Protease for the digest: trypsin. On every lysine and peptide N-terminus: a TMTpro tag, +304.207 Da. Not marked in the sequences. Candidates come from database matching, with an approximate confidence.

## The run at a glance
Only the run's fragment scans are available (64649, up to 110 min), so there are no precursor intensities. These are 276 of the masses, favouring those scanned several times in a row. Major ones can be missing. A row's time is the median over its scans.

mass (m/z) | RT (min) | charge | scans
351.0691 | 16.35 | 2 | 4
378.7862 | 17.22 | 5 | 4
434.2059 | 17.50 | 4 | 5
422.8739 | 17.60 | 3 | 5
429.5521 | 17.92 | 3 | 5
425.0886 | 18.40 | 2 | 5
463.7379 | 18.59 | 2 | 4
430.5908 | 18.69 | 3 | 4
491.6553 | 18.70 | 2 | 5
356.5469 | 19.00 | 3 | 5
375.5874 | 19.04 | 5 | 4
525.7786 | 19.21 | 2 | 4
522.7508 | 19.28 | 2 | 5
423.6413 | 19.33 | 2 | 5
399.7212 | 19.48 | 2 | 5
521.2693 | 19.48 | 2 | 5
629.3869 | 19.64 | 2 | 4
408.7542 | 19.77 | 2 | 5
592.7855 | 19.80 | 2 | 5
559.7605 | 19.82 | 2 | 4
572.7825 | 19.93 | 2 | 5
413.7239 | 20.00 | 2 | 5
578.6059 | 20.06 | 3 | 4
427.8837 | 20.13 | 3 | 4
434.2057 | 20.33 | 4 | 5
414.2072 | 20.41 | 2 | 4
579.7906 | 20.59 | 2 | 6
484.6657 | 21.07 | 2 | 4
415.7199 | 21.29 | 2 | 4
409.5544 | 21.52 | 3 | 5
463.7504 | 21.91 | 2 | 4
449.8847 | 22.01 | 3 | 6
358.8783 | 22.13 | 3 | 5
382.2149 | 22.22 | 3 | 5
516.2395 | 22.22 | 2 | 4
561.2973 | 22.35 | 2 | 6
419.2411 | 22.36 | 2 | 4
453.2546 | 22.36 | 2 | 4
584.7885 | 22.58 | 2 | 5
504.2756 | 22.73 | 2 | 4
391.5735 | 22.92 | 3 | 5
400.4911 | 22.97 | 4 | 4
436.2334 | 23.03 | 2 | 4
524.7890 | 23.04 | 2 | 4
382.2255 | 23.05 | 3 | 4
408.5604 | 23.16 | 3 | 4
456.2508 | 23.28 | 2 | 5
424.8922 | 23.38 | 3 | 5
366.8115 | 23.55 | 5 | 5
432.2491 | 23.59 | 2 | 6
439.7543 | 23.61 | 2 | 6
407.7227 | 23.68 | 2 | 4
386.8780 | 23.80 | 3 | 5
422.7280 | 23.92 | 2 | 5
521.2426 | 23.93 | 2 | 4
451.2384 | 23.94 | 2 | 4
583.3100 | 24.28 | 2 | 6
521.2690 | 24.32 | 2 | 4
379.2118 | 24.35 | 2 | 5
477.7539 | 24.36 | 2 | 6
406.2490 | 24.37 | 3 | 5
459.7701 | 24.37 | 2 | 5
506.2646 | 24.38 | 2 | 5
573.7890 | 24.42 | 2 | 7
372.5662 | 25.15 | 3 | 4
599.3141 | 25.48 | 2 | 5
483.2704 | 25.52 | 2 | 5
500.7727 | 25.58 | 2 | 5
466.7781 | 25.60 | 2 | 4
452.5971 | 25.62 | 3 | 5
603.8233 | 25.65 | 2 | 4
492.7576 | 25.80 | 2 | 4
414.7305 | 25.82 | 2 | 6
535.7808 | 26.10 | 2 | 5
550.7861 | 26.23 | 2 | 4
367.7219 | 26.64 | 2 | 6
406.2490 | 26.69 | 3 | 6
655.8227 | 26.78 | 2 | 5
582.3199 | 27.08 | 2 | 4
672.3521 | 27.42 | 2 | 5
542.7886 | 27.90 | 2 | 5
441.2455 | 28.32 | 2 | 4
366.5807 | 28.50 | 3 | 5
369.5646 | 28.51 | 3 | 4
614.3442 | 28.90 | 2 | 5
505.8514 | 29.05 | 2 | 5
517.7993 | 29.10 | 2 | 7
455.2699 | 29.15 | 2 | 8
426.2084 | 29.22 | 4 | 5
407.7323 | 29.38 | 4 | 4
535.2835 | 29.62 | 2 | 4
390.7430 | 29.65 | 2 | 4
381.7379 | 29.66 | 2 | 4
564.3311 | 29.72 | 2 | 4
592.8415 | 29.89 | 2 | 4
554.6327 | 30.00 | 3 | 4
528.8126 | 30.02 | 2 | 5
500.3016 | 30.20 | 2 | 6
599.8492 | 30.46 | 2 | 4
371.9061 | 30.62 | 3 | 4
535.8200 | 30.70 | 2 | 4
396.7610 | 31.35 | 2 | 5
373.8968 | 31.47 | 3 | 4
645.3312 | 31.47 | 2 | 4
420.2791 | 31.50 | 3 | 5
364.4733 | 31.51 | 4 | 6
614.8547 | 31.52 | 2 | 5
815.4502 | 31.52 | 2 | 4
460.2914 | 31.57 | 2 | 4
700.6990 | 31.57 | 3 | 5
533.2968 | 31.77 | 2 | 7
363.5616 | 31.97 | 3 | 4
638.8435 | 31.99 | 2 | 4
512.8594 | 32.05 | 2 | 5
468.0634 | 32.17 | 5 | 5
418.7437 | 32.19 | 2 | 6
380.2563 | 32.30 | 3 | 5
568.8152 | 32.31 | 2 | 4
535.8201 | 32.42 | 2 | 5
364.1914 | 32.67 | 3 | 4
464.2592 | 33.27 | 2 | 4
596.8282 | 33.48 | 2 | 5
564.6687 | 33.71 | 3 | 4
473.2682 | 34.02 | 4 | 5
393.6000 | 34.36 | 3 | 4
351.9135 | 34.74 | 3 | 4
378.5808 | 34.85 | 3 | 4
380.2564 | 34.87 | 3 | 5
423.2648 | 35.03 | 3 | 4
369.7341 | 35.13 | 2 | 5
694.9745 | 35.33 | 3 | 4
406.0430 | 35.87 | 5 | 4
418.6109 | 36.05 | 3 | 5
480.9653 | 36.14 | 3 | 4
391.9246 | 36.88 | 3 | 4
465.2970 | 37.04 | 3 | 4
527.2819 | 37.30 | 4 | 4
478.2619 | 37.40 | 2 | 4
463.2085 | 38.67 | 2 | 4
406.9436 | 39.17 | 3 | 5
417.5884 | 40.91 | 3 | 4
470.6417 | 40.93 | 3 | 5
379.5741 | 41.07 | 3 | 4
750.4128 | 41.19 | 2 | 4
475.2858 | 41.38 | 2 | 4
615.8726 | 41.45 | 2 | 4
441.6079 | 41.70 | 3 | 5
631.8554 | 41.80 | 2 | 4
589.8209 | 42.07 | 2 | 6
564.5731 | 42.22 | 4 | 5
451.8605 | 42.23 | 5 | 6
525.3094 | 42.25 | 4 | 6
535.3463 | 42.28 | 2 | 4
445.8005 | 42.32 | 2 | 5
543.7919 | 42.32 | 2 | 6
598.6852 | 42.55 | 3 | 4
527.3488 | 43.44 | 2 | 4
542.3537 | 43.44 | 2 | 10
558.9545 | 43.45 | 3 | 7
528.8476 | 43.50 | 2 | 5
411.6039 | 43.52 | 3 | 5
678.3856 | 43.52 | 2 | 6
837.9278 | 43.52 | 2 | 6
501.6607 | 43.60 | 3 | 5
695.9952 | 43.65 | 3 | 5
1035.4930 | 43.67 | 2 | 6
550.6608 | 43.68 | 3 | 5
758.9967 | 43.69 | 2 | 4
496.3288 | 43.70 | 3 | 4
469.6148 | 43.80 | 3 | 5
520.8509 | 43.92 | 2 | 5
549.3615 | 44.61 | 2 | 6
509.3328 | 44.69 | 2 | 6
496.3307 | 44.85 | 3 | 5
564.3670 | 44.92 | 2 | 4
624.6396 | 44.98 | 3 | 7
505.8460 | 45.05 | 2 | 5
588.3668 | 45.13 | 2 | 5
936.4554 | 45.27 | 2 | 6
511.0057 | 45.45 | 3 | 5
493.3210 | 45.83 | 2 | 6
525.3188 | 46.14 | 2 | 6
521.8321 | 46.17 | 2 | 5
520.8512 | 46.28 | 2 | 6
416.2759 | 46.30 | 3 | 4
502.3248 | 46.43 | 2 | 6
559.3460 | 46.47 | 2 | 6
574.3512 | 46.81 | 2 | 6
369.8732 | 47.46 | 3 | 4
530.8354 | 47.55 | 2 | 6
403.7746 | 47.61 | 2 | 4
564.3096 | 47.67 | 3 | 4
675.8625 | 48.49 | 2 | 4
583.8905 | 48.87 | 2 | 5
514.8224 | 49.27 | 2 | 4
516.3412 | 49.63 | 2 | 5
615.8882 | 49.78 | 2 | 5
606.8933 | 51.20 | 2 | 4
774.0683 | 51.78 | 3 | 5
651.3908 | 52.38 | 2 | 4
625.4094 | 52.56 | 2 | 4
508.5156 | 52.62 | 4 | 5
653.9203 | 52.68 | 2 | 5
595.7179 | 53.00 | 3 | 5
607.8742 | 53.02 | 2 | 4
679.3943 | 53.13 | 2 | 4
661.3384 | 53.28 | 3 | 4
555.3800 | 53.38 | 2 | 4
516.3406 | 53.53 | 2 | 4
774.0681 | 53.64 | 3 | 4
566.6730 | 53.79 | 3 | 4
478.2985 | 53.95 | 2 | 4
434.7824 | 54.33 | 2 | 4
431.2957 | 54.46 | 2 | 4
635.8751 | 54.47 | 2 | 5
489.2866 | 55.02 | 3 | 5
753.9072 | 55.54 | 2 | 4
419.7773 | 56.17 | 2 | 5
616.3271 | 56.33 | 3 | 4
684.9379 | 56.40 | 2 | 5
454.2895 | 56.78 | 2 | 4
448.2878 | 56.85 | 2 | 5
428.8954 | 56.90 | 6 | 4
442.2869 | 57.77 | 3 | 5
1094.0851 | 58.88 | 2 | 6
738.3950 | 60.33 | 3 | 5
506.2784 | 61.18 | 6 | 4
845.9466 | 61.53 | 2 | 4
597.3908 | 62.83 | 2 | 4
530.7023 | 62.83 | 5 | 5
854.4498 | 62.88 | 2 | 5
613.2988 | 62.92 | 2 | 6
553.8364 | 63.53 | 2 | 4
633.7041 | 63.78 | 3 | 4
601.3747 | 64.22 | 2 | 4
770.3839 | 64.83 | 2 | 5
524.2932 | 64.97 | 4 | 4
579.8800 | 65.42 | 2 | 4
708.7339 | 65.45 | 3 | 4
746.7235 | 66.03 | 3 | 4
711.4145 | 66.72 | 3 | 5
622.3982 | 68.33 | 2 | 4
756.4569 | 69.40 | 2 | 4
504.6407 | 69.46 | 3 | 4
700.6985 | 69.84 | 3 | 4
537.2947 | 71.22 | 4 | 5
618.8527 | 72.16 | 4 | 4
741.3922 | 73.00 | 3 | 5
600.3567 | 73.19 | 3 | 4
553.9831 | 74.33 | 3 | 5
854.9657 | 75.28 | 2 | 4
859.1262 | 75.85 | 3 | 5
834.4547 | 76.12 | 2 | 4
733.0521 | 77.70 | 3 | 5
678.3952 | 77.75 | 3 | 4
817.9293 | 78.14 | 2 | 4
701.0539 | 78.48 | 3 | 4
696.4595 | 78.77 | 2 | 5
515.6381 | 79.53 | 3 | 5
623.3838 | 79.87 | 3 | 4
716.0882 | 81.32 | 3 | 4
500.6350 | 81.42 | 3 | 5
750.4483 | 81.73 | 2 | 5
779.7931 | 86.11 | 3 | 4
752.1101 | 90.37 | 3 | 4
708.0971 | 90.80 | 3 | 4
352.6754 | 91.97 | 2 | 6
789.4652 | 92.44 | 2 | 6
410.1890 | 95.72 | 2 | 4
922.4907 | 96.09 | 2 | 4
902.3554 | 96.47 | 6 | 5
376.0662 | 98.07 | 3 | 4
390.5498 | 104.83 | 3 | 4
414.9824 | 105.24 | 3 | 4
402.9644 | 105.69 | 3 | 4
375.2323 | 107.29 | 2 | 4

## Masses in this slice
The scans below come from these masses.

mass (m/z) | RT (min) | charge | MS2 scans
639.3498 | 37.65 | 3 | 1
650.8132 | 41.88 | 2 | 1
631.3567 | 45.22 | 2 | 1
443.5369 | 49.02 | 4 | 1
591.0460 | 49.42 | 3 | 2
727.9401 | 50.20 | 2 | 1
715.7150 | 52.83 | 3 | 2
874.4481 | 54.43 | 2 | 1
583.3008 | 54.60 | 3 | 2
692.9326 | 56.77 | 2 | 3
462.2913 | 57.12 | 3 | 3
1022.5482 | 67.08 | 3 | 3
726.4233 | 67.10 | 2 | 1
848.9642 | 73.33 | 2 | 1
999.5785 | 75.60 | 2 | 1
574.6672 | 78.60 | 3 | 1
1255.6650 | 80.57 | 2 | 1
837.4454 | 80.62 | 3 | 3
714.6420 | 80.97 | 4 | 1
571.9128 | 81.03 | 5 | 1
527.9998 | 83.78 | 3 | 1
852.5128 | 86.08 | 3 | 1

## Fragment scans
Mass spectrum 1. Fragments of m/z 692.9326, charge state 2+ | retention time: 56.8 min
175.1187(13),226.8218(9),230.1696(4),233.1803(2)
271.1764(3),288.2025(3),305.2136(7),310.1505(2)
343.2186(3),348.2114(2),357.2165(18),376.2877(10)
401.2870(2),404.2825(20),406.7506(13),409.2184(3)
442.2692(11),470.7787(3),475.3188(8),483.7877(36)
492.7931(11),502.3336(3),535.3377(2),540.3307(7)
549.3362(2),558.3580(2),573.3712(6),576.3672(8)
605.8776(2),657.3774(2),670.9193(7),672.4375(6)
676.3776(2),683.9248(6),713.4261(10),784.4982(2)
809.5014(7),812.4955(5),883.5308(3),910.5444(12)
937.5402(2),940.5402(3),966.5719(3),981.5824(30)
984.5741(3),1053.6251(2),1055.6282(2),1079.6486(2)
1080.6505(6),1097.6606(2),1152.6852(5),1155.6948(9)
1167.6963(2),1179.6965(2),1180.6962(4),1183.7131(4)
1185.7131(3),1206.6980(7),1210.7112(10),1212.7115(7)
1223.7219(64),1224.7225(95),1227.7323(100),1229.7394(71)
Identified fragments: 175.1187 -> y1; 271.1764 -> y2-17; 288.2025 -> y2; 305.2136 -> tag ion; 310.1505 -> int ATH; 376.2877 -> a1; 401.2870 -> y3; 404.2825 -> b1; 406.7506 -> b5(2+); 409.2184 -> int ATHV; 442.2692 -> b6(2+); 475.3188 -> b2; 483.7877 -> b7-18(2+); 492.7931 -> b7(2+); 502.3336 -> y4; 540.3307 -> b8-18(2+); 549.3362 -> b8(2+); 558.3580 -> b3-18; 573.3712 -> y5; 576.3672 -> b3; 605.8776 -> b9(2+); 672.4375 -> y6; 683.9248 -> prec-18(2+); 713.4261 -> b4; 784.4982 -> a5; 809.5014 -> y7; 812.4955 -> b5; 883.5308 -> b6; 910.5444 -> y8; 966.5719 -> b7-18; 981.5824 -> y9; 984.5741 -> b7; 1079.6486 -> b8-18; 1097.6606 -> b8
Suggested sequence: VATHVATILR, 99%

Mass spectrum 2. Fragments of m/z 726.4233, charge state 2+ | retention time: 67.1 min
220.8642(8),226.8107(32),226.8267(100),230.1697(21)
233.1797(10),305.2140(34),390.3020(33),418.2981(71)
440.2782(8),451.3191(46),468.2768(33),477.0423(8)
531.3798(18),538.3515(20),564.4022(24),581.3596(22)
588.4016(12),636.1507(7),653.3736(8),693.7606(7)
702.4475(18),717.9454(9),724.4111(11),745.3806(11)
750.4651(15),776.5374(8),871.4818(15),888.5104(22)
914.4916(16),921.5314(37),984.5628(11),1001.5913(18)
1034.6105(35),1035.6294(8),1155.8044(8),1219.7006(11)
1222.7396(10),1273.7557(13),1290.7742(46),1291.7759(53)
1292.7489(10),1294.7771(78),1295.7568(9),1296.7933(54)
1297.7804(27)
Identified fragments: 305.2140 -> tag ion; 440.2782 -> a1; 451.3191 -> y1; 468.2768 -> b1; 538.3515 -> y2; 581.3596 -> b2; 653.3736 -> y3; 724.4111 -> y4; 871.4818 -> y5; 914.4916 -> b5; 984.5628 -> y6
Suggested sequence: YIFADSK, 99%
Probable second peptide in the scan: ILGNGELK, charge 2, m/z 726.46; its peaks: 531.3798 -> b2; 564.4022 -> y2; 588.4016 -> b3; 702.4475 -> b4; 750.4651 -> y4; 888.5104 -> b6; 921.5314 -> y6; 1001.5913 -> b7; 1034.6105 -> y7

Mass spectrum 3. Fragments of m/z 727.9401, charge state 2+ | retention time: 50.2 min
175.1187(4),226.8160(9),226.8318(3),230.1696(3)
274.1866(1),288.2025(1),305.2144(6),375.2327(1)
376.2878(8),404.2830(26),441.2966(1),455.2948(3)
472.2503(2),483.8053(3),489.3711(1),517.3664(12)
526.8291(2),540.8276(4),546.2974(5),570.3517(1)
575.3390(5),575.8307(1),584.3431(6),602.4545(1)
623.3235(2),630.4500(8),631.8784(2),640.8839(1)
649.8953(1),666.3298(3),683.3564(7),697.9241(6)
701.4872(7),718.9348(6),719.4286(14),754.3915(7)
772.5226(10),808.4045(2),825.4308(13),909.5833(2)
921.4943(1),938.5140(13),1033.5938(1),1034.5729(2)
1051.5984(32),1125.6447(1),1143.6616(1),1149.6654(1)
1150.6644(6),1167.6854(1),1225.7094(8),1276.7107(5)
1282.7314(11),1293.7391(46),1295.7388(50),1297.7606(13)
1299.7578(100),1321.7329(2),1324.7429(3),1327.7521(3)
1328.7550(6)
Identified fragments: 175.1187 -> y1; 288.2025 -> y2; 305.2144 -> tag ion; 375.2327 -> y3; 376.2878 -> a1; 404.2830 -> b1; 455.2948 -> b6(2+); 472.2503 -> y4-17; 483.8053 -> b7(2+); 489.3711 -> a2; 517.3664 -> b2; 540.8276 -> b8(2+); 546.2974 -> y5; 575.3390 -> b9-18(2+); 575.8307 -> b9-17(2+); 584.3431 -> b9(2+); 602.4545 -> a3; 630.4500 -> b3; 631.8784 -> b10-18(2+); 640.8839 -> b10(2+); 666.3298 -> y6-17; 683.3564 -> y6; 701.4872 -> b4; 718.9348 -> prec-18(2+); 719.4286 -> prec-17(2+); 754.3915 -> y7; 772.5226 -> b5; 808.4045 -> y8-17; 825.4308 -> y8; 909.5833 -> b6; 921.4943 -> y9-17; 938.5140 -> y9; 1033.5938 -> y10-18; 1034.5729 -> y10-17; 1051.5984 -> y10; 1149.6654 -> b9-18; 1167.6854 -> b9
Suggested sequence: VIIAAHGNSLR, 99%

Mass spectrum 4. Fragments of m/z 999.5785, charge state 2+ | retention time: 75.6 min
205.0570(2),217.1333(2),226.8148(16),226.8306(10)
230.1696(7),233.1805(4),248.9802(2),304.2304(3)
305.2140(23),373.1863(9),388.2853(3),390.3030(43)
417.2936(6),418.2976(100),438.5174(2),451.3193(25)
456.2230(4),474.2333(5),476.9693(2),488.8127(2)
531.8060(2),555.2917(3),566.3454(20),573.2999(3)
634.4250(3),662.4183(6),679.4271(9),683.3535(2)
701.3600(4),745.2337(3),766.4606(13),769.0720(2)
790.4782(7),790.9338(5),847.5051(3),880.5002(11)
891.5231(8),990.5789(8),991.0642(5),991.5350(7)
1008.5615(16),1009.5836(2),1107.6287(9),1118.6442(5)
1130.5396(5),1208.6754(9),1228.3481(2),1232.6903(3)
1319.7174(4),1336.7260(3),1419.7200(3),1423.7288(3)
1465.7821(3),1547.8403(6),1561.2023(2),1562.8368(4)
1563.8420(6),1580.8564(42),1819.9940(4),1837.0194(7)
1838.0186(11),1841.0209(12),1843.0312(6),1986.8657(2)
Identified fragments: 305.2140 -> tag ion; 373.1863 -> int PFQ; 390.3030 -> a1; 418.2976 -> b1; 451.3193 -> y1; 474.2333 -> int PFQT; 566.3454 -> y2; 573.2999 -> int PFQTV; 634.4250 -> a3; 662.4183 -> b3; 679.4271 -> y3; 701.3600 -> int PFQTVQ; 766.4606 -> y4; 790.4782 -> b4; 790.9338 -> y11(2+); 880.5002 -> y5; 891.5231 -> b5; 991.0642 -> prec-17(2+); 991.5350 -> y6-17; 1008.5615 -> y6; 1107.6287 -> y7; 1118.6442 -> b7; 1208.6754 -> y8; 1232.6903 -> b8; 1319.7174 -> b9; 1336.7260 -> y9; 1465.7821 -> y10-18; 1547.8403 -> b11; 1562.8368 -> y11-18; 1563.8420 -> y11-17; 1580.8564 -> y11
Suggested sequence: IPFQTVQNSIDK, 99%

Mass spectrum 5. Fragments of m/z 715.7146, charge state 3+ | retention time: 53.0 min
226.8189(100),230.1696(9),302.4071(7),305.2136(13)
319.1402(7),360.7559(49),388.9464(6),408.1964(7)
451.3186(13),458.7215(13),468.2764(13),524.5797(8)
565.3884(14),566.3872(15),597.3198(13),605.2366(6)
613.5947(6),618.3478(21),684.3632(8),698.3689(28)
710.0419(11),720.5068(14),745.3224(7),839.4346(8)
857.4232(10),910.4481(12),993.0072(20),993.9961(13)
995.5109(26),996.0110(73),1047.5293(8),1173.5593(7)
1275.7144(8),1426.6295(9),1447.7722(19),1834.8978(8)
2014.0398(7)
Identified fragments: 305.2136 -> tag ion; 360.7559 -> y3(2+); 451.3186 -> y1; 468.2764 -> b1; 597.3198 -> b2; 618.3478 -> y8(2+); 698.3689 -> b3; 710.0419 -> prec-17(3+); 720.5068 -> y3; 839.4346 -> y12(2+); 910.4481 -> b5; 1447.7722 -> y10
Suggested sequence: YETPDEAEADIRK, 99%

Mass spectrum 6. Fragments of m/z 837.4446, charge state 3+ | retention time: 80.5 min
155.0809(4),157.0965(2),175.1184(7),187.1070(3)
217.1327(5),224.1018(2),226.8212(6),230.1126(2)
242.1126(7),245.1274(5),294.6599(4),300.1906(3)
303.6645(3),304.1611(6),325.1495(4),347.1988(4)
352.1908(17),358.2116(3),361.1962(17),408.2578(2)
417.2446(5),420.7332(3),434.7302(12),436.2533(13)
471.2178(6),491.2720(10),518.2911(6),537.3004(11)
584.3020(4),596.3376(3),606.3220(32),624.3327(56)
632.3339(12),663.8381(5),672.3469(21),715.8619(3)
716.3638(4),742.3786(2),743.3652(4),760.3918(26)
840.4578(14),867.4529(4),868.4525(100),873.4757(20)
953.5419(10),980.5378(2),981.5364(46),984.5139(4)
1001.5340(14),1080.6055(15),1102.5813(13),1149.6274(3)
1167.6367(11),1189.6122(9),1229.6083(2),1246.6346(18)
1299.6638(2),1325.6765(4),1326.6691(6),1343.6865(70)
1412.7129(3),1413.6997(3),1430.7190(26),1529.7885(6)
Identified fragments: 155.0809 -> int PG; 175.1184 -> y1; 187.1070 -> int VS; 217.1327 -> int PF-28; 224.1018 -> int SPG-18; 230.1126 -> int TQ; 242.1126 -> int SPG; 245.1274 -> int PF; 300.1906 -> int LVS; 304.1611 -> y2; 358.2116 -> int PFL; 408.2578 -> a1; 417.2446 -> y3; 436.2533 -> b1; 471.2178 -> int PGSTQ; 518.2911 -> y4; 537.3004 -> b2; 584.3020 -> int PGSTQI; 596.3376 -> a3; 606.3220 -> b3-18; 624.3327 -> b3; 632.3339 -> y5; 663.8381 -> y12-17(2+); 672.3469 -> y12(2+); 715.8619 -> y13(2+); 716.3638 -> y13(2+) iso1; 742.3786 -> y6-18; 743.3652 -> y6-17; 760.3918 -> y6; 840.4578 -> a5; 868.4525 -> b5; 873.4757 -> y7; 953.5419 -> a6; 981.5364 -> b6; 984.5139 -> y8-17; 1001.5340 -> y8; 1080.6055 -> b7; 1102.5813 -> y9; 1149.6274 -> b8-18; 1167.6367 -> b8; 1189.6122 -> y10; 1229.6083 -> y11-17; 1246.6346 -> y11; 1325.6765 -> y12-18; 1326.6691 -> y12-17; 1343.6865 -> y12; 1412.7129 -> y13-18; 1413.6997 -> y13-17; 1430.7190 -> y13; 1529.7885 -> y14
Suggested sequence: MTSPFLVSPGSTQIQNTIER, 99%

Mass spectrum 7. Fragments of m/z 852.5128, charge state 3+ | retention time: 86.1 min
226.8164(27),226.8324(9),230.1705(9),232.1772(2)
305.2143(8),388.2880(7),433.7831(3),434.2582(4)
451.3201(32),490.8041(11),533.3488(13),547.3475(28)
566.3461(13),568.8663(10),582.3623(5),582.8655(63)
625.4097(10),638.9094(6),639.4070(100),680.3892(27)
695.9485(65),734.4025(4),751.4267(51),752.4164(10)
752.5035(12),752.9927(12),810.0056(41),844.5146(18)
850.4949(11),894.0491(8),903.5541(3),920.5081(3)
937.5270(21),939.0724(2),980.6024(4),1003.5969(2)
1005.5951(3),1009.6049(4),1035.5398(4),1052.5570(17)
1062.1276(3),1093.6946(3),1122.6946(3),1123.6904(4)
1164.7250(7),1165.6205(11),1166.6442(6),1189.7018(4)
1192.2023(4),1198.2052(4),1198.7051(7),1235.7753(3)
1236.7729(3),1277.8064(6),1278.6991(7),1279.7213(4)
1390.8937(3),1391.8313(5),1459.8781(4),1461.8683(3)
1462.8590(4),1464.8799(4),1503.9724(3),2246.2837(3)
Identified fragments: 305.2143 -> tag ion; 433.7831 -> b2(2+); 434.2582 -> b1; 451.3201 -> y1; 490.8041 -> b3(2+); 547.3475 -> b4(2+); 566.3461 -> y2; 582.8655 -> b5(2+); 639.4070 -> b6(2+); 680.3892 -> y3; 695.9485 -> b7(2+); 734.4025 -> y4-17; 751.4267 -> y4; 810.0056 -> b9(2+); 844.5146 -> b10-18(2+); 850.4949 -> y5; 894.0491 -> b11-18(2+); 920.5081 -> y6-17; 937.5270 -> y6; 980.6024 -> b3; 1052.5570 -> y7; 1093.6946 -> b4; 1164.7250 -> b5; 1277.8064 -> b6; 1390.8937 -> b7; 1503.9724 -> b8
Suggested sequence: EKNLALLLDSVANDK, 99%

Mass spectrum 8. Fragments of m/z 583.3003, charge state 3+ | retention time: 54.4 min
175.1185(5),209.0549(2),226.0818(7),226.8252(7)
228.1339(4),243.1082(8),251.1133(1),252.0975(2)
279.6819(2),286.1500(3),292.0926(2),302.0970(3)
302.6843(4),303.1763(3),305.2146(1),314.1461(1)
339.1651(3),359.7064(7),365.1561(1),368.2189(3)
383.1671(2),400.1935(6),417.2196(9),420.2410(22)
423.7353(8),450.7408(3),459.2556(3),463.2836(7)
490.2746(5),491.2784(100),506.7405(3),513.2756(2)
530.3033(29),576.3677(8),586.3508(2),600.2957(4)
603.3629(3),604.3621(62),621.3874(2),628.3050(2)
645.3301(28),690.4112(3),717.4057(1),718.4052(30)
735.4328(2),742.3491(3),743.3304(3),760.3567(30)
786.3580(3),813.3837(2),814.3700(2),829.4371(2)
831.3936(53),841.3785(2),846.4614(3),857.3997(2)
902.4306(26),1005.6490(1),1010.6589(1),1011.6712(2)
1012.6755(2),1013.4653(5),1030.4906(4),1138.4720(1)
Identified fragments: 175.1185 -> y1; 228.1339 -> int LN; 243.1082 -> int NQ; 286.1500 -> y2-17; 302.0970 -> int ADD; 303.1763 -> y2; 305.2146 -> tag ion; 314.1461 -> int NQA; 400.1935 -> y3-17; 417.2196 -> y3; 420.2410 -> b1; 463.2836 -> a2; 491.2784 -> b2; 506.7405 -> y9-18(2+); 513.2756 -> y4-17; 530.3033 -> y4; 576.3677 -> a3; 586.3508 -> b3-18; 604.3621 -> b3; 628.3050 -> y5-17; 645.3301 -> y5; 690.4112 -> a4; 718.4052 -> b4; 742.3491 -> y6-18; 743.3304 -> y6-17; 760.3567 -> y6; 813.3837 -> y7-18; 814.3700 -> y7-17; 829.4371 -> b5-17; 831.3936 -> y7; 846.4614 -> b5; 902.4306 -> y8; 1013.4653 -> y9-17; 1030.4906 -> y9
Suggested sequence: DALNQAADDLNQR, 99%

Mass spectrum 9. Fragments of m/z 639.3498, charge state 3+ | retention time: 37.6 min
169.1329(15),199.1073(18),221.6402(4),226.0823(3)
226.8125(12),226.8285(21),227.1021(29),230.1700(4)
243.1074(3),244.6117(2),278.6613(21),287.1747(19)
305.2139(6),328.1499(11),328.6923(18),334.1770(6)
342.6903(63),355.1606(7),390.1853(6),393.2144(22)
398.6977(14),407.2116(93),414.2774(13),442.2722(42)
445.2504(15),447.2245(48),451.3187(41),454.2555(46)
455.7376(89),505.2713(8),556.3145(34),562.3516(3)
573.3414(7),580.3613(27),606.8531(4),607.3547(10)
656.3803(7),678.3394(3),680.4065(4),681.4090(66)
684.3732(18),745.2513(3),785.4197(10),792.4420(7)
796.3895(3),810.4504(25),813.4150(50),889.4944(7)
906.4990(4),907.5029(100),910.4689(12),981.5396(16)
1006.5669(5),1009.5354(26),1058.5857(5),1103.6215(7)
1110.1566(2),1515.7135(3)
Identified fragments: 199.1073 -> int EP-28; 221.6402 -> b1(2+); 227.1021 -> int EP; 243.1074 -> int NQ; 278.6613 -> b2(2+); 305.2139 -> tag ion; 328.1499 -> int PET; 334.1770 -> b3-17(2+); 342.6903 -> b3(2+); 355.1606 -> int QEP; 398.6977 -> b4-17(2+); 407.2116 -> b4(2+); 414.2774 -> a1; 442.2722 -> b1; 445.2504 -> y5-18(2+); 447.2245 -> b5-17(2+); 451.3187 -> y1; 454.2555 -> y5(2+); 455.7376 -> b5(2+); 505.2713 -> b6(2+); 556.3145 -> b2; 562.3516 -> y2-18; 580.3613 -> y2; 656.3803 -> a3; 681.4090 -> y3; 684.3732 -> b3; 785.4197 -> a4; 792.4420 -> y4-18; 796.3895 -> b4-17; 810.4504 -> y4; 813.4150 -> b4; 889.4944 -> y5-18; 907.5029 -> y5; 910.4689 -> b5; 981.5396 -> a6; 1006.5669 -> y6; 1009.5354 -> b6; 1103.6215 -> y7
Suggested sequence: HNQEPVPETEK, 99%

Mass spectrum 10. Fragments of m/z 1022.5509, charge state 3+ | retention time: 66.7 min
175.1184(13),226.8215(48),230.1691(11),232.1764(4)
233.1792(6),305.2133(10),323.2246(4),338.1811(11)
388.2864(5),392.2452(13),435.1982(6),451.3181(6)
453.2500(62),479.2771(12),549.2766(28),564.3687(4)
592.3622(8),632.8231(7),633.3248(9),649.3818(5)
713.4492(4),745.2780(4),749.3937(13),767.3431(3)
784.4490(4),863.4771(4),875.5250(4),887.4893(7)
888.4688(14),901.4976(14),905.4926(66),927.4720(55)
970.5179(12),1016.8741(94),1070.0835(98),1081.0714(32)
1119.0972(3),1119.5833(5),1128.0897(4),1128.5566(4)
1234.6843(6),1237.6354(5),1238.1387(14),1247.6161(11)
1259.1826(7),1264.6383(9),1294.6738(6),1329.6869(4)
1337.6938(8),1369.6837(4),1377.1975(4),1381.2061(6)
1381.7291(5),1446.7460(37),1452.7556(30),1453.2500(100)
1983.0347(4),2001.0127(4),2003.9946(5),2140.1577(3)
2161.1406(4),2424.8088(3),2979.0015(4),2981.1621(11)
Identified fragments: 175.1184 -> y1; 305.2133 -> tag ion; 338.1811 -> y2; 392.2452 -> b1; 435.1982 -> y3-17; 453.2500 -> y7(2+); 479.2771 -> b2; 549.2766 -> y4; 564.3687 -> a3; 592.3622 -> b3; 632.8231 -> y10(2+); 633.3248 -> y10(2+) iso1; 649.3818 -> b4; 887.4893 -> y7-18; 888.4688 -> y7-17; 901.4976 -> b12(2+); 905.4926 -> y7; 927.4720 -> b6; 1016.8741 -> prec-17(3+); 1070.0835 -> y16(2+); 1081.0714 -> b15(2+); 1237.6354 -> y19(2+); 1238.1387 -> y19(2+) iso1; 1247.6161 -> y10-17; 1259.1826 -> b18(2+); 1264.6383 -> y10; 1337.6938 -> y21(2+); 1369.6837 -> b11; 2161.1406 -> b15
Suggested sequence: SSLGYN(deam)GGSLQKPFDSIRPNYR, 99%

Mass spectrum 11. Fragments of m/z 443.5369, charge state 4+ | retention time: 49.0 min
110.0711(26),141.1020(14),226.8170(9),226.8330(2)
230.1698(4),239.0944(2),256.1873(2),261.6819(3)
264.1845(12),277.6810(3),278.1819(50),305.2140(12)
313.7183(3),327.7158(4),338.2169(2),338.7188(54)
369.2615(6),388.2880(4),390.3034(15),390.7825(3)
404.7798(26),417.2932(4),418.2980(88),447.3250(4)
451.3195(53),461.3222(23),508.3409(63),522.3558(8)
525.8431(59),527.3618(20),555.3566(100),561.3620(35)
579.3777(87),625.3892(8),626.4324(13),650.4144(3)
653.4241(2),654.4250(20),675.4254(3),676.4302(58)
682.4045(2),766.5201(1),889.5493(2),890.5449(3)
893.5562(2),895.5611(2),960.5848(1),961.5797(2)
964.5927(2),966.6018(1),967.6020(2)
Identified fragments: 261.6819 -> y2(2+); 305.2140 -> tag ion; 369.2615 -> b1(2+); 404.7798 -> b2(2+); 451.3195 -> y1; 461.3222 -> b3(2+); 522.3558 -> y2; 525.8431 -> b4(2+); 561.3620 -> b5(2+); 579.3777 -> y3; 625.3892 -> b7(2+); 650.4144 -> y4
Suggested sequence: KALEAAGAK, 99%

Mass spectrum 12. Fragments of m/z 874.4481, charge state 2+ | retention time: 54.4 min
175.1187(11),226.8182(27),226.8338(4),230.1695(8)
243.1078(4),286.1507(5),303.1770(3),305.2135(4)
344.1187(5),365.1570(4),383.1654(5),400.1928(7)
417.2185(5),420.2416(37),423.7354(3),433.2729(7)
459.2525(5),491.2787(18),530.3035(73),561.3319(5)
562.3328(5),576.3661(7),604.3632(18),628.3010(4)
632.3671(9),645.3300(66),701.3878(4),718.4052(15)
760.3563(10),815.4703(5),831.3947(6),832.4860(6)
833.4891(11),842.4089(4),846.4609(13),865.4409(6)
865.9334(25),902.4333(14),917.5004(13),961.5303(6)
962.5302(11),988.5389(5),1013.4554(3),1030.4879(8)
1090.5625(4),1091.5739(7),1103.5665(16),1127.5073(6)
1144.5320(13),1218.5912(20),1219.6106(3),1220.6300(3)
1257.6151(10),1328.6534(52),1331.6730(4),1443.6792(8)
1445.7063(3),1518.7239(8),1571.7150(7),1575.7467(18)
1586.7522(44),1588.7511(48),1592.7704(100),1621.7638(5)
Same neutral mass as scan 8, in a different charge state and at about the same time. Recurring here: scan 8's y2, y3, y4, y5, y6, y7, y8 and y9.
Identified fragments: 175.1187 -> y1; 243.1078 -> int NQ; 286.1507 -> y2-17; 303.1770 -> y2; 305.2135 -> tag ion; 400.1928 -> y3-17; 417.2185 -> y3; 420.2416 -> b1; 491.2787 -> b2; 530.3035 -> y4; 576.3661 -> a3; 604.3632 -> b3; 628.3010 -> y5-17; 645.3300 -> y5; 718.4052 -> b4; 760.3563 -> y6; 831.3947 -> y7; 846.4609 -> b5; 865.4409 -> prec-18(2+); 865.9334 -> prec-17(2+); 902.4333 -> y8; 917.5004 -> b6; 988.5389 -> b7; 1013.4554 -> y9-17; 1030.4879 -> y9; 1103.5665 -> b8; 1127.5073 -> y10-17; 1144.5320 -> y10; 1218.5912 -> b9; 1257.6151 -> y11; 1328.6534 -> y12; 1331.6730 -> b10; 1445.7063 -> b11
Suggested sequence: DALNQAADDLNQR, 99%

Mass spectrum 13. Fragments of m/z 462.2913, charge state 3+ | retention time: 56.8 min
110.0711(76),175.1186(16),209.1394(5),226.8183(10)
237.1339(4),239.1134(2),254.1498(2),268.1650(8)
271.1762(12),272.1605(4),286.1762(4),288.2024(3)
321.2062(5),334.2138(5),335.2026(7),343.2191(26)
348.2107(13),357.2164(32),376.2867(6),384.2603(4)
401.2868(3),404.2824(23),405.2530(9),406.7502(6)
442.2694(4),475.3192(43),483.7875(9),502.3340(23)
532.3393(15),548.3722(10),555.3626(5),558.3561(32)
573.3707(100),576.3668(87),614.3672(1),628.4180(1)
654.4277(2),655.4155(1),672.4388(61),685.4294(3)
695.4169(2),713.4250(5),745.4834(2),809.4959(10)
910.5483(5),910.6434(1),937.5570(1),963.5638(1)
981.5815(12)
Same neutral mass as scan 1, at another charge and at about the same time. The peaks in common include that scan's y2, y3, y4, y5, y6, y7, y8 and y9.
Identified fragments: 110.0711 -> imm H; 175.1186 -> y1; 209.1394 -> int HV-28; 237.1339 -> int HV; 239.1134 -> int TH; 254.1498 -> int VAT-18; 268.1650 -> int ATI-18; 271.1762 -> y2-17; 272.1605 -> int VAT; 286.1762 -> int ATI; 288.2024 -> y2; 348.2107 -> b4-18(2+); 357.2164 -> b4(2+); 376.2867 -> a1; 384.2603 -> y3-17; 401.2868 -> y3; 404.2824 -> b1; 405.2530 -> y7(2+); 406.7502 -> b5(2+); 442.2694 -> b6(2+); 475.3192 -> b2; 483.7875 -> b7-18(2+); 502.3340 -> y4; 548.3722 -> a3; 555.3626 -> y5-18; 558.3561 -> b3-18; 573.3707 -> y5; 576.3668 -> b3; 654.4277 -> y6-18; 655.4155 -> y6-17; 672.4388 -> y6; 685.4294 -> a4; 695.4169 -> b4-18; 713.4250 -> b4; 809.4959 -> y7; 910.5483 -> y8; 963.5638 -> y9-18; 981.5815 -> y9
Suggested sequence: VATHVATILR, 99%

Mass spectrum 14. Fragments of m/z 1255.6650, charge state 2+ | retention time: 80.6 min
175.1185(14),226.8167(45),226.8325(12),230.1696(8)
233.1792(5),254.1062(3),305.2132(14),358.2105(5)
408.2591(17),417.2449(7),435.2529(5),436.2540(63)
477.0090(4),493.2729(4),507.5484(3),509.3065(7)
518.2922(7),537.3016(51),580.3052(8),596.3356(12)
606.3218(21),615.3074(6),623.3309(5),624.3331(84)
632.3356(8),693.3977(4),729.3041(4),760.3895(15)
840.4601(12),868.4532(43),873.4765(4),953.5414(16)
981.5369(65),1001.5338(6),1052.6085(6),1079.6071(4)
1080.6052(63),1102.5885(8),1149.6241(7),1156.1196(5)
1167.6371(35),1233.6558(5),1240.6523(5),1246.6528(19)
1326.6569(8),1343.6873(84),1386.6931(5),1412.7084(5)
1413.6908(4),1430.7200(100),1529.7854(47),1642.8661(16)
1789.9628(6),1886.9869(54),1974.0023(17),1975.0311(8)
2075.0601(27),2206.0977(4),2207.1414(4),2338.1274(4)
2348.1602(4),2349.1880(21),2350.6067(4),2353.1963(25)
Same neutral mass as scan 6, in a different charge state and at about the same time. Shared peaks include that scan's y5, y6, y7, y8, y9, y12, y13 and y14.
Identified fragments: 175.1185 -> y1; 305.2132 -> tag ion; 358.2105 -> int PFL; 408.2591 -> a1; 417.2449 -> y3; 436.2540 -> b1; 509.3065 -> a2; 518.2922 -> y4; 537.3016 -> b2; 596.3356 -> a3; 606.3218 -> b3-18; 615.3074 -> y5-17; 624.3331 -> b3; 632.3356 -> y5; 760.3895 -> y6; 840.4601 -> a5; 868.4532 -> b5; 873.4765 -> y7; 953.5414 -> a6; 981.5369 -> b6; 1001.5338 -> y8; 1052.6085 -> a7; 1080.6052 -> b7; 1102.5885 -> y9; 1149.6241 -> b8-18; 1167.6371 -> b8; 1326.6569 -> y12-17; 1343.6873 -> y12; 1412.7084 -> y13-18; 1413.6908 -> y13-17; 1430.7200 -> y13; 1529.7854 -> y14; 1642.8661 -> y15; 1886.9869 -> y17; 1975.0311 -> b16-18; 2075.0601 -> y19
Suggested sequence: MTSPFLVSPGSTQIQNTIER, 99%

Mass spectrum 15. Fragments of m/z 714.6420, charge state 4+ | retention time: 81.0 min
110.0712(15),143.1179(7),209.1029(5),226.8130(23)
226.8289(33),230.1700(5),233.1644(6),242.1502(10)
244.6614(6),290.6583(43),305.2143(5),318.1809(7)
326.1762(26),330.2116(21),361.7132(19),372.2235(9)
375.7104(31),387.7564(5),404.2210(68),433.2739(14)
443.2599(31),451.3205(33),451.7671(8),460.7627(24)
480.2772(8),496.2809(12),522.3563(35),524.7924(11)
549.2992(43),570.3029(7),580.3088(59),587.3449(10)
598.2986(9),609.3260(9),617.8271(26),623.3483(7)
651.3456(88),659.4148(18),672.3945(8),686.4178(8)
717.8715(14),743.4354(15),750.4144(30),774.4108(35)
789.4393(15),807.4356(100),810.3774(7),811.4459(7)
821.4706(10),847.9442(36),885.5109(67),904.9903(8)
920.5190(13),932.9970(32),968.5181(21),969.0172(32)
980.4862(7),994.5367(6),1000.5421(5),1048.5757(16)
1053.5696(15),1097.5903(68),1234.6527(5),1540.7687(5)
Identified fragments: 110.0712 -> imm H; 209.1029 -> int AH; 242.1502 -> int GLA; 305.2143 -> tag ion; 318.1809 -> int GLF; 330.2116 -> y3(2+); 433.2739 -> b2; 443.2599 -> y5(2+); 451.3205 -> y1; 522.3563 -> y2; 549.2992 -> y7(2+); 580.3088 -> b3; 587.3449 -> b4-64; 617.8271 -> y8(2+); 623.3483 -> a4; 651.3456 -> b4; 659.4148 -> y3; 686.4178 -> b5-64; 717.8715 -> y10(2+); 743.4354 -> b6-64; 750.4144 -> b5; 774.4108 -> y11(2+); 807.4356 -> b6; 847.9442 -> y12(2+); 885.5109 -> y5; 920.5190 -> b7; 932.9970 -> y14(2+); 968.5181 -> y15(2+); 969.0172 -> y15(2+) iso1; 1000.5421 -> y6; 1048.5757 -> b9; 1053.5696 -> y17(2+); 1097.5903 -> y7; 1234.6527 -> y8
Suggested sequence: AGM(ox)AVGLAGLFIEAHPDPEHAK, 99%

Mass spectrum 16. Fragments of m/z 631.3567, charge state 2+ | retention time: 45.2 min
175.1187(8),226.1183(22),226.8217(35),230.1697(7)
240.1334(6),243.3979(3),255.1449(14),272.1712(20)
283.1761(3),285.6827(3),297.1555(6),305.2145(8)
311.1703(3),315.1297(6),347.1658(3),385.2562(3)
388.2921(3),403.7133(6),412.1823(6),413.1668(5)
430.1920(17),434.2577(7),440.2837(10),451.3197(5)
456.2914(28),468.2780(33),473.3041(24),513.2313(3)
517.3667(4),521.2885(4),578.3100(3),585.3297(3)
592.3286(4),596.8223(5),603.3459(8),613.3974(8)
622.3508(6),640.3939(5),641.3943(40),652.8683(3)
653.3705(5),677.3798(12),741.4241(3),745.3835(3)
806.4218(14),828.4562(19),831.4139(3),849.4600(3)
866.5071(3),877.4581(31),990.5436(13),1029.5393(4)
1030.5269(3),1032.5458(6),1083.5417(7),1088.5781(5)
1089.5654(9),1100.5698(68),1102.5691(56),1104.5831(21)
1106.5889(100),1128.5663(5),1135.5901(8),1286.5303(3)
Identified fragments: 175.1187 -> y1; 255.1449 -> y2-17; 272.1712 -> y2; 305.2145 -> tag ion; 385.2562 -> y3; 434.2577 -> b1; 456.2914 -> y4; 521.2885 -> b2; 578.3100 -> b3; 585.3297 -> y5; 622.3508 -> prec-18(2+); 677.3798 -> b4; 741.4241 -> y7; 806.4218 -> b5; 828.4562 -> y8; 849.4600 -> a6; 877.4581 -> b6; 990.5436 -> b7
Suggested sequence: ESGVEAIPR, 99%

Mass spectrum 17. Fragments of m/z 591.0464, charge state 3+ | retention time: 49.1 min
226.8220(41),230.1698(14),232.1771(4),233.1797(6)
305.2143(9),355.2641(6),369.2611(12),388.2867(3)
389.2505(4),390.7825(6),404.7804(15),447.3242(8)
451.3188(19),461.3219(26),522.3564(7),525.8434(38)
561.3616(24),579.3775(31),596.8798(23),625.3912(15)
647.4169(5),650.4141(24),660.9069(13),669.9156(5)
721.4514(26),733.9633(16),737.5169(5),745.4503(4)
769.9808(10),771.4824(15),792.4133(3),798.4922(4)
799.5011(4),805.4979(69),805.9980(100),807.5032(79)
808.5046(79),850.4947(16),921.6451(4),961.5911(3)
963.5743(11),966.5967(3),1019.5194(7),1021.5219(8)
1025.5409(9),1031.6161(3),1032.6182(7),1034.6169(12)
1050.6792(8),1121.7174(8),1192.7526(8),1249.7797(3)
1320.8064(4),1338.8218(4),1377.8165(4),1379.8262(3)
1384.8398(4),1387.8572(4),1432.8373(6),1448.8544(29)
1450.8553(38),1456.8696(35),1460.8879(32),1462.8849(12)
Same neutral mass as scan 11, at another charge and at about the same time. The peaks in common include scan 11's b3(2+), b4(2+), b5(2+), b7(2+), y1, y2, y3 and y4.
Identified fragments: 305.2143 -> tag ion; 369.2611 -> b1(2+); 404.7804 -> b2(2+); 451.3188 -> y1; 461.3219 -> b3(2+); 522.3564 -> y2; 525.8434 -> b4(2+); 561.3616 -> b5(2+); 579.3775 -> y3; 596.8798 -> b6(2+); 625.3912 -> b7(2+); 650.4141 -> y4; 660.9069 -> b8(2+); 721.4514 -> y5; 737.5169 -> b1; 850.4947 -> y6; 921.6451 -> b3; 963.5743 -> y7; 1034.6169 -> y8; 1050.6792 -> b4; 1121.7174 -> b5; 1192.7526 -> b6; 1249.7797 -> b7; 1320.8064 -> b8
Suggested sequence: KALEAAGAK, 99%

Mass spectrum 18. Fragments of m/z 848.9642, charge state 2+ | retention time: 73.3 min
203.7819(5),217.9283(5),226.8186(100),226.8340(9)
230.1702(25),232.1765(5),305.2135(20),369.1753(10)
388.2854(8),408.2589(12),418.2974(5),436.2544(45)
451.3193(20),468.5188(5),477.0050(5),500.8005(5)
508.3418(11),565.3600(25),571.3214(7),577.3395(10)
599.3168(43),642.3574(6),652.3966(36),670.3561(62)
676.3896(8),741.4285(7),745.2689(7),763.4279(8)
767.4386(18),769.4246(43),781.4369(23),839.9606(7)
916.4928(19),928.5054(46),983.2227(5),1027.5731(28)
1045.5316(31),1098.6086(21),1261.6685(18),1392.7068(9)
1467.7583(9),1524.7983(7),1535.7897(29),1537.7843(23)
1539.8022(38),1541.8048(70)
Identified fragments: 305.2135 -> tag ion; 408.2589 -> a1; 436.2544 -> b1; 451.3193 -> y1; 508.3418 -> y2; 565.3600 -> y3; 571.3214 -> a2; 599.3168 -> b2; 642.3574 -> a3; 652.3966 -> y4; 670.3561 -> b3; 741.4285 -> a4; 763.4279 -> y5-18; 769.4246 -> b4; 781.4369 -> y5; 839.9606 -> prec-18(2+); 916.4928 -> b5; 928.5054 -> y6; 1027.5731 -> y7; 1045.5316 -> b6; 1098.6086 -> y8; 1261.6685 -> y9
Suggested sequence: MYAVFQ(deam)SGGK, 99%

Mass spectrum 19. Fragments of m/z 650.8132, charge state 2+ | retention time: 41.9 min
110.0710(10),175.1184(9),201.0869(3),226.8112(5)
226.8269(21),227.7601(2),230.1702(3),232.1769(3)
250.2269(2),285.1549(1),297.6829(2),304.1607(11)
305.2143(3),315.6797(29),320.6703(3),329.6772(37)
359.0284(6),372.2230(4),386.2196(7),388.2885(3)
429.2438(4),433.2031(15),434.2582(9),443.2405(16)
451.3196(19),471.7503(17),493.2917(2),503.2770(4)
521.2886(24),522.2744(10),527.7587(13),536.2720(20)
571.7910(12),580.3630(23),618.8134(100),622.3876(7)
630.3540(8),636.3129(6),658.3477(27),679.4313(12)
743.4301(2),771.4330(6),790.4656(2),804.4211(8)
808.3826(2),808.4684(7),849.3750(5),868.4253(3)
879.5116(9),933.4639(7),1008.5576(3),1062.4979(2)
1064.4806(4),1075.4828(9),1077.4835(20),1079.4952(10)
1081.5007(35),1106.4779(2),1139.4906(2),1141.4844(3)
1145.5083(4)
Identified fragments: 175.1184 -> y1; 304.1607 -> y2; 305.2143 -> tag ion; 433.2031 -> y3; 618.8134 -> prec-64(2+); 804.4211 -> b5-64; 849.3750 -> y7; 868.4253 -> b5; 933.4639 -> b6-64
Suggested sequence: M(ox)GIMDEER, 90%

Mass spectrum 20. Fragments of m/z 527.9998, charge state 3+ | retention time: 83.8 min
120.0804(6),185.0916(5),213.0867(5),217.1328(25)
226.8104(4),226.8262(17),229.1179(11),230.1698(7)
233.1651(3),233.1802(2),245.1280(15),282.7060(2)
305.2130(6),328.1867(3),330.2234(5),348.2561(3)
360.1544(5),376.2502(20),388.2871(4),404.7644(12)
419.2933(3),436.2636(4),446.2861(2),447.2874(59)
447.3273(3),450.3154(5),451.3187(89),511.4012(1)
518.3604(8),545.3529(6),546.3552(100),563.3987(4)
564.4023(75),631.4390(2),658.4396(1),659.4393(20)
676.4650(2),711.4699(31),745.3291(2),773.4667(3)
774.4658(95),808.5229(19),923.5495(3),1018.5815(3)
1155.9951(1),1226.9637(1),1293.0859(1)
Identified fragments: 120.0804 -> imm F; 185.0916 -> int DP-28; 213.0867 -> int DP; 217.1328 -> int PF-28; 229.1179 -> int ID; 245.1280 -> int PF; 282.7060 -> y2(2+); 305.2130 -> tag ion; 328.1867 -> int VID; 348.2561 -> a1; 360.1544 -> int DPF; 376.2502 -> b1; 404.7644 -> y4(2+); 419.2933 -> a2; 447.2874 -> b2; 451.3187 -> y1; 518.3604 -> a3; 546.3552 -> b3; 564.4023 -> y2; 659.4393 -> b4; 711.4699 -> y3; 774.4658 -> b5; 808.5229 -> y4; 923.5495 -> y5; 1018.5815 -> b7
Suggested sequence: AAVIDPFLK, 99%

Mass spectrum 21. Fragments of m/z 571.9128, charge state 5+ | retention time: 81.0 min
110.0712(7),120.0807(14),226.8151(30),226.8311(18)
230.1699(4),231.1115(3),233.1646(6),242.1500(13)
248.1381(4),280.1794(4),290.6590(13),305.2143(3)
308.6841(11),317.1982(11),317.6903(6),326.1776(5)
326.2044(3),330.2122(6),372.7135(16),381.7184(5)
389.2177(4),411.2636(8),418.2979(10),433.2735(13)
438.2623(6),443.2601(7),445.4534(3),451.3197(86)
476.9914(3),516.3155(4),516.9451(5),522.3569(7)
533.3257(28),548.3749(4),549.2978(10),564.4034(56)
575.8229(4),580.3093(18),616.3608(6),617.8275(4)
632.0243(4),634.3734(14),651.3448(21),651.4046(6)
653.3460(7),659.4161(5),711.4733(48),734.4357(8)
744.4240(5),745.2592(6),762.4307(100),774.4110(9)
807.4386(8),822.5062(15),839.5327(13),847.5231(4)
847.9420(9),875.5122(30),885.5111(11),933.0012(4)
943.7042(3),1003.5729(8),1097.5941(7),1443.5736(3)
Same neutral mass as scan 15, at another charge and at about the same time. Recurring here: scan 15's y5, y5(2+), y7, y7(2+), y8(2+), y11(2+), y12(2+) and y14(2+).
Identified fragments: 110.0712 -> imm H; 120.0807 -> imm F; 242.1500 -> int GLA; 305.2143 -> tag ion; 330.2122 -> y3(2+); 389.2177 -> int AGLF; 433.2735 -> b2; 443.2601 -> y5(2+); 451.3197 -> y1; 522.3569 -> y2; 549.2978 -> y7(2+); 580.3093 -> b3; 617.8275 -> y8(2+); 651.3448 -> b4; 653.3460 -> y9(2+); 659.4161 -> y3; 774.4110 -> y11(2+); 807.4386 -> b6; 847.9420 -> y12(2+); 885.5111 -> y5; 933.0012 -> y14(2+); 1097.5941 -> y7
Suggested sequence: AGM(ox)AVGLAGLFIEAHPDPEHAK, 99%
Probable second peptide in the scan: LDTQIQFLK, charge 3, m/z 572.02; its peaks: 533.3257 -> b2; 564.4034 -> y2; 634.3734 -> b3; 711.4733 -> y3; 762.4307 -> b4; 839.5327 -> y4; 875.5122 -> b5; 1003.5729 -> b6

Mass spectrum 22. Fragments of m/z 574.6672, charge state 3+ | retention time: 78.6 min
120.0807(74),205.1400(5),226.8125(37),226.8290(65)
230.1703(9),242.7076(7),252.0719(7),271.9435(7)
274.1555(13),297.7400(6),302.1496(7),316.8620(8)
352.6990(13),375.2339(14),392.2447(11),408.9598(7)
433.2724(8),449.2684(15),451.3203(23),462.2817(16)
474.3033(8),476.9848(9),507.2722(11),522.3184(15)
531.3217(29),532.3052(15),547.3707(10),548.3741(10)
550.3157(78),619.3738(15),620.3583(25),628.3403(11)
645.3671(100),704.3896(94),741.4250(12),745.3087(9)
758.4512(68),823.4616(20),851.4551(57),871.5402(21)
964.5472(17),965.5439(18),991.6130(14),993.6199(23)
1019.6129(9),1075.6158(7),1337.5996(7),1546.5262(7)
Identified fragments: 120.0807 -> imm F; 302.1496 -> int PGF; 375.2339 -> y3; 392.2447 -> b1; 449.2684 -> b2; 474.3033 -> y4; 522.3184 -> a3; 531.3217 -> y5; 532.3052 -> b3-18; 550.3157 -> b3; 628.3403 -> y6-17; 645.3671 -> y6; 704.3896 -> b5; 741.4250 -> y7-17; 758.4512 -> y7; 823.4616 -> a6; 851.4551 -> b6; 871.5402 -> y8; 964.5472 -> b7; 965.5439 -> b7 iso1; 1075.6158 -> y10
Suggested sequence: SGTPGFLINGVSLR, 99%

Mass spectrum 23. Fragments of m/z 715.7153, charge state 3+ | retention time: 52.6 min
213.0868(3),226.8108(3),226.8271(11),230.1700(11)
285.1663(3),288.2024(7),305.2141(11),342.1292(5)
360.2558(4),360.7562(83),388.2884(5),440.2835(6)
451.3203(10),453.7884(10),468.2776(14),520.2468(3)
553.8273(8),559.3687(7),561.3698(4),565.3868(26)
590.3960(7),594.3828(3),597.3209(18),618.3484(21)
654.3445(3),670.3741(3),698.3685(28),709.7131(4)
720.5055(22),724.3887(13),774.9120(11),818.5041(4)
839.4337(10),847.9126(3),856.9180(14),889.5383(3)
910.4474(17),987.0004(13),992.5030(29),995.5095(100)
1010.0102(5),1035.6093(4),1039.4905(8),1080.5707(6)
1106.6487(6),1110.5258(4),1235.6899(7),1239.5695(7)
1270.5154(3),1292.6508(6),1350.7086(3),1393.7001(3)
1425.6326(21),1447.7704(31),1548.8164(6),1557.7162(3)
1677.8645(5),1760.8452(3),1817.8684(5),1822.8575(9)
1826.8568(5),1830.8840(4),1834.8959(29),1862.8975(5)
Same precursor as scan 5 and at about the same time. Recurring here: that scan's b3, b5, y1, y3, y3(2+), y8(2+), y10 and y12(2+).
Identified fragments: 213.0868 -> int PD; 305.2141 -> tag ion; 342.1292 -> int PDE; 360.7562 -> y3(2+); 440.2835 -> a1; 451.3203 -> y1; 453.7884 -> y5(2+); 468.2776 -> b1; 553.8273 -> y7(2+); 590.3960 -> y2-17; 597.3209 -> b2; 618.3484 -> y8(2+); 670.3741 -> a3; 698.3685 -> b3; 709.7131 -> prec-18(3+); 720.5055 -> y3; 724.3887 -> y10(2+); 774.9120 -> y11(2+); 818.5041 -> y4-17; 839.4337 -> y12(2+); 847.9126 -> b12(2+); 889.5383 -> y5-17; 910.4474 -> b5; 1035.6093 -> y6; 1039.4905 -> b6; 1106.6487 -> y7; 1110.5258 -> b7; 1235.6899 -> y8; 1239.5695 -> b8; 1350.7086 -> y9; 1425.6326 -> b10; 1447.7704 -> y10; 1548.8164 -> y11; 1677.8645 -> y12
Suggested sequence: YETPDEAEADIRK, 99%

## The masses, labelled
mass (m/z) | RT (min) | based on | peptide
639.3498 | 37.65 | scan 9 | HNQEPVPETEK
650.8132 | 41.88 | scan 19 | M(ox)GIMDEER
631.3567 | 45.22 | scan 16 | ESGVEAIPR
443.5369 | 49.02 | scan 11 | KALEAAGAK
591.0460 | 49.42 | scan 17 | KALEAAGAK
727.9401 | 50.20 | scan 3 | VIIAAHGNSLR
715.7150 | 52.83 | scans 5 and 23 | YETPDEAEADIRK
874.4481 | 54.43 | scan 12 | DALNQAADDLNQR
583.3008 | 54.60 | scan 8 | DALNQAADDLNQR
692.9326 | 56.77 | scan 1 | VATHVATILR
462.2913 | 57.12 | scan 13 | VATHVATILR
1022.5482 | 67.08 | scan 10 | SSLGYN(deam)GGSLQKPFDSIRPNYR
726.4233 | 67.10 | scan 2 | YIFADSK
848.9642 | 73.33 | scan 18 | MYAVFQ(deam)SGGK
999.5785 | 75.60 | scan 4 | IPFQTVQNSIDK
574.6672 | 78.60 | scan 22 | SGTPGFLINGVSLR
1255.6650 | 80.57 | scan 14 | MTSPFLVSPGSTQIQNTIER
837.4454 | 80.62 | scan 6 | MTSPFLVSPGSTQIQNTIER
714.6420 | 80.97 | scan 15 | AGM(ox)AVGLAGLFIEAHPDPEHAK
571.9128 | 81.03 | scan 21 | AGM(ox)AVGLAGLFIEAHPDPEHAK
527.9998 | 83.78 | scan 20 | AAVIDPFLK
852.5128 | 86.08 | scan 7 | EKNLALLLDSVANDK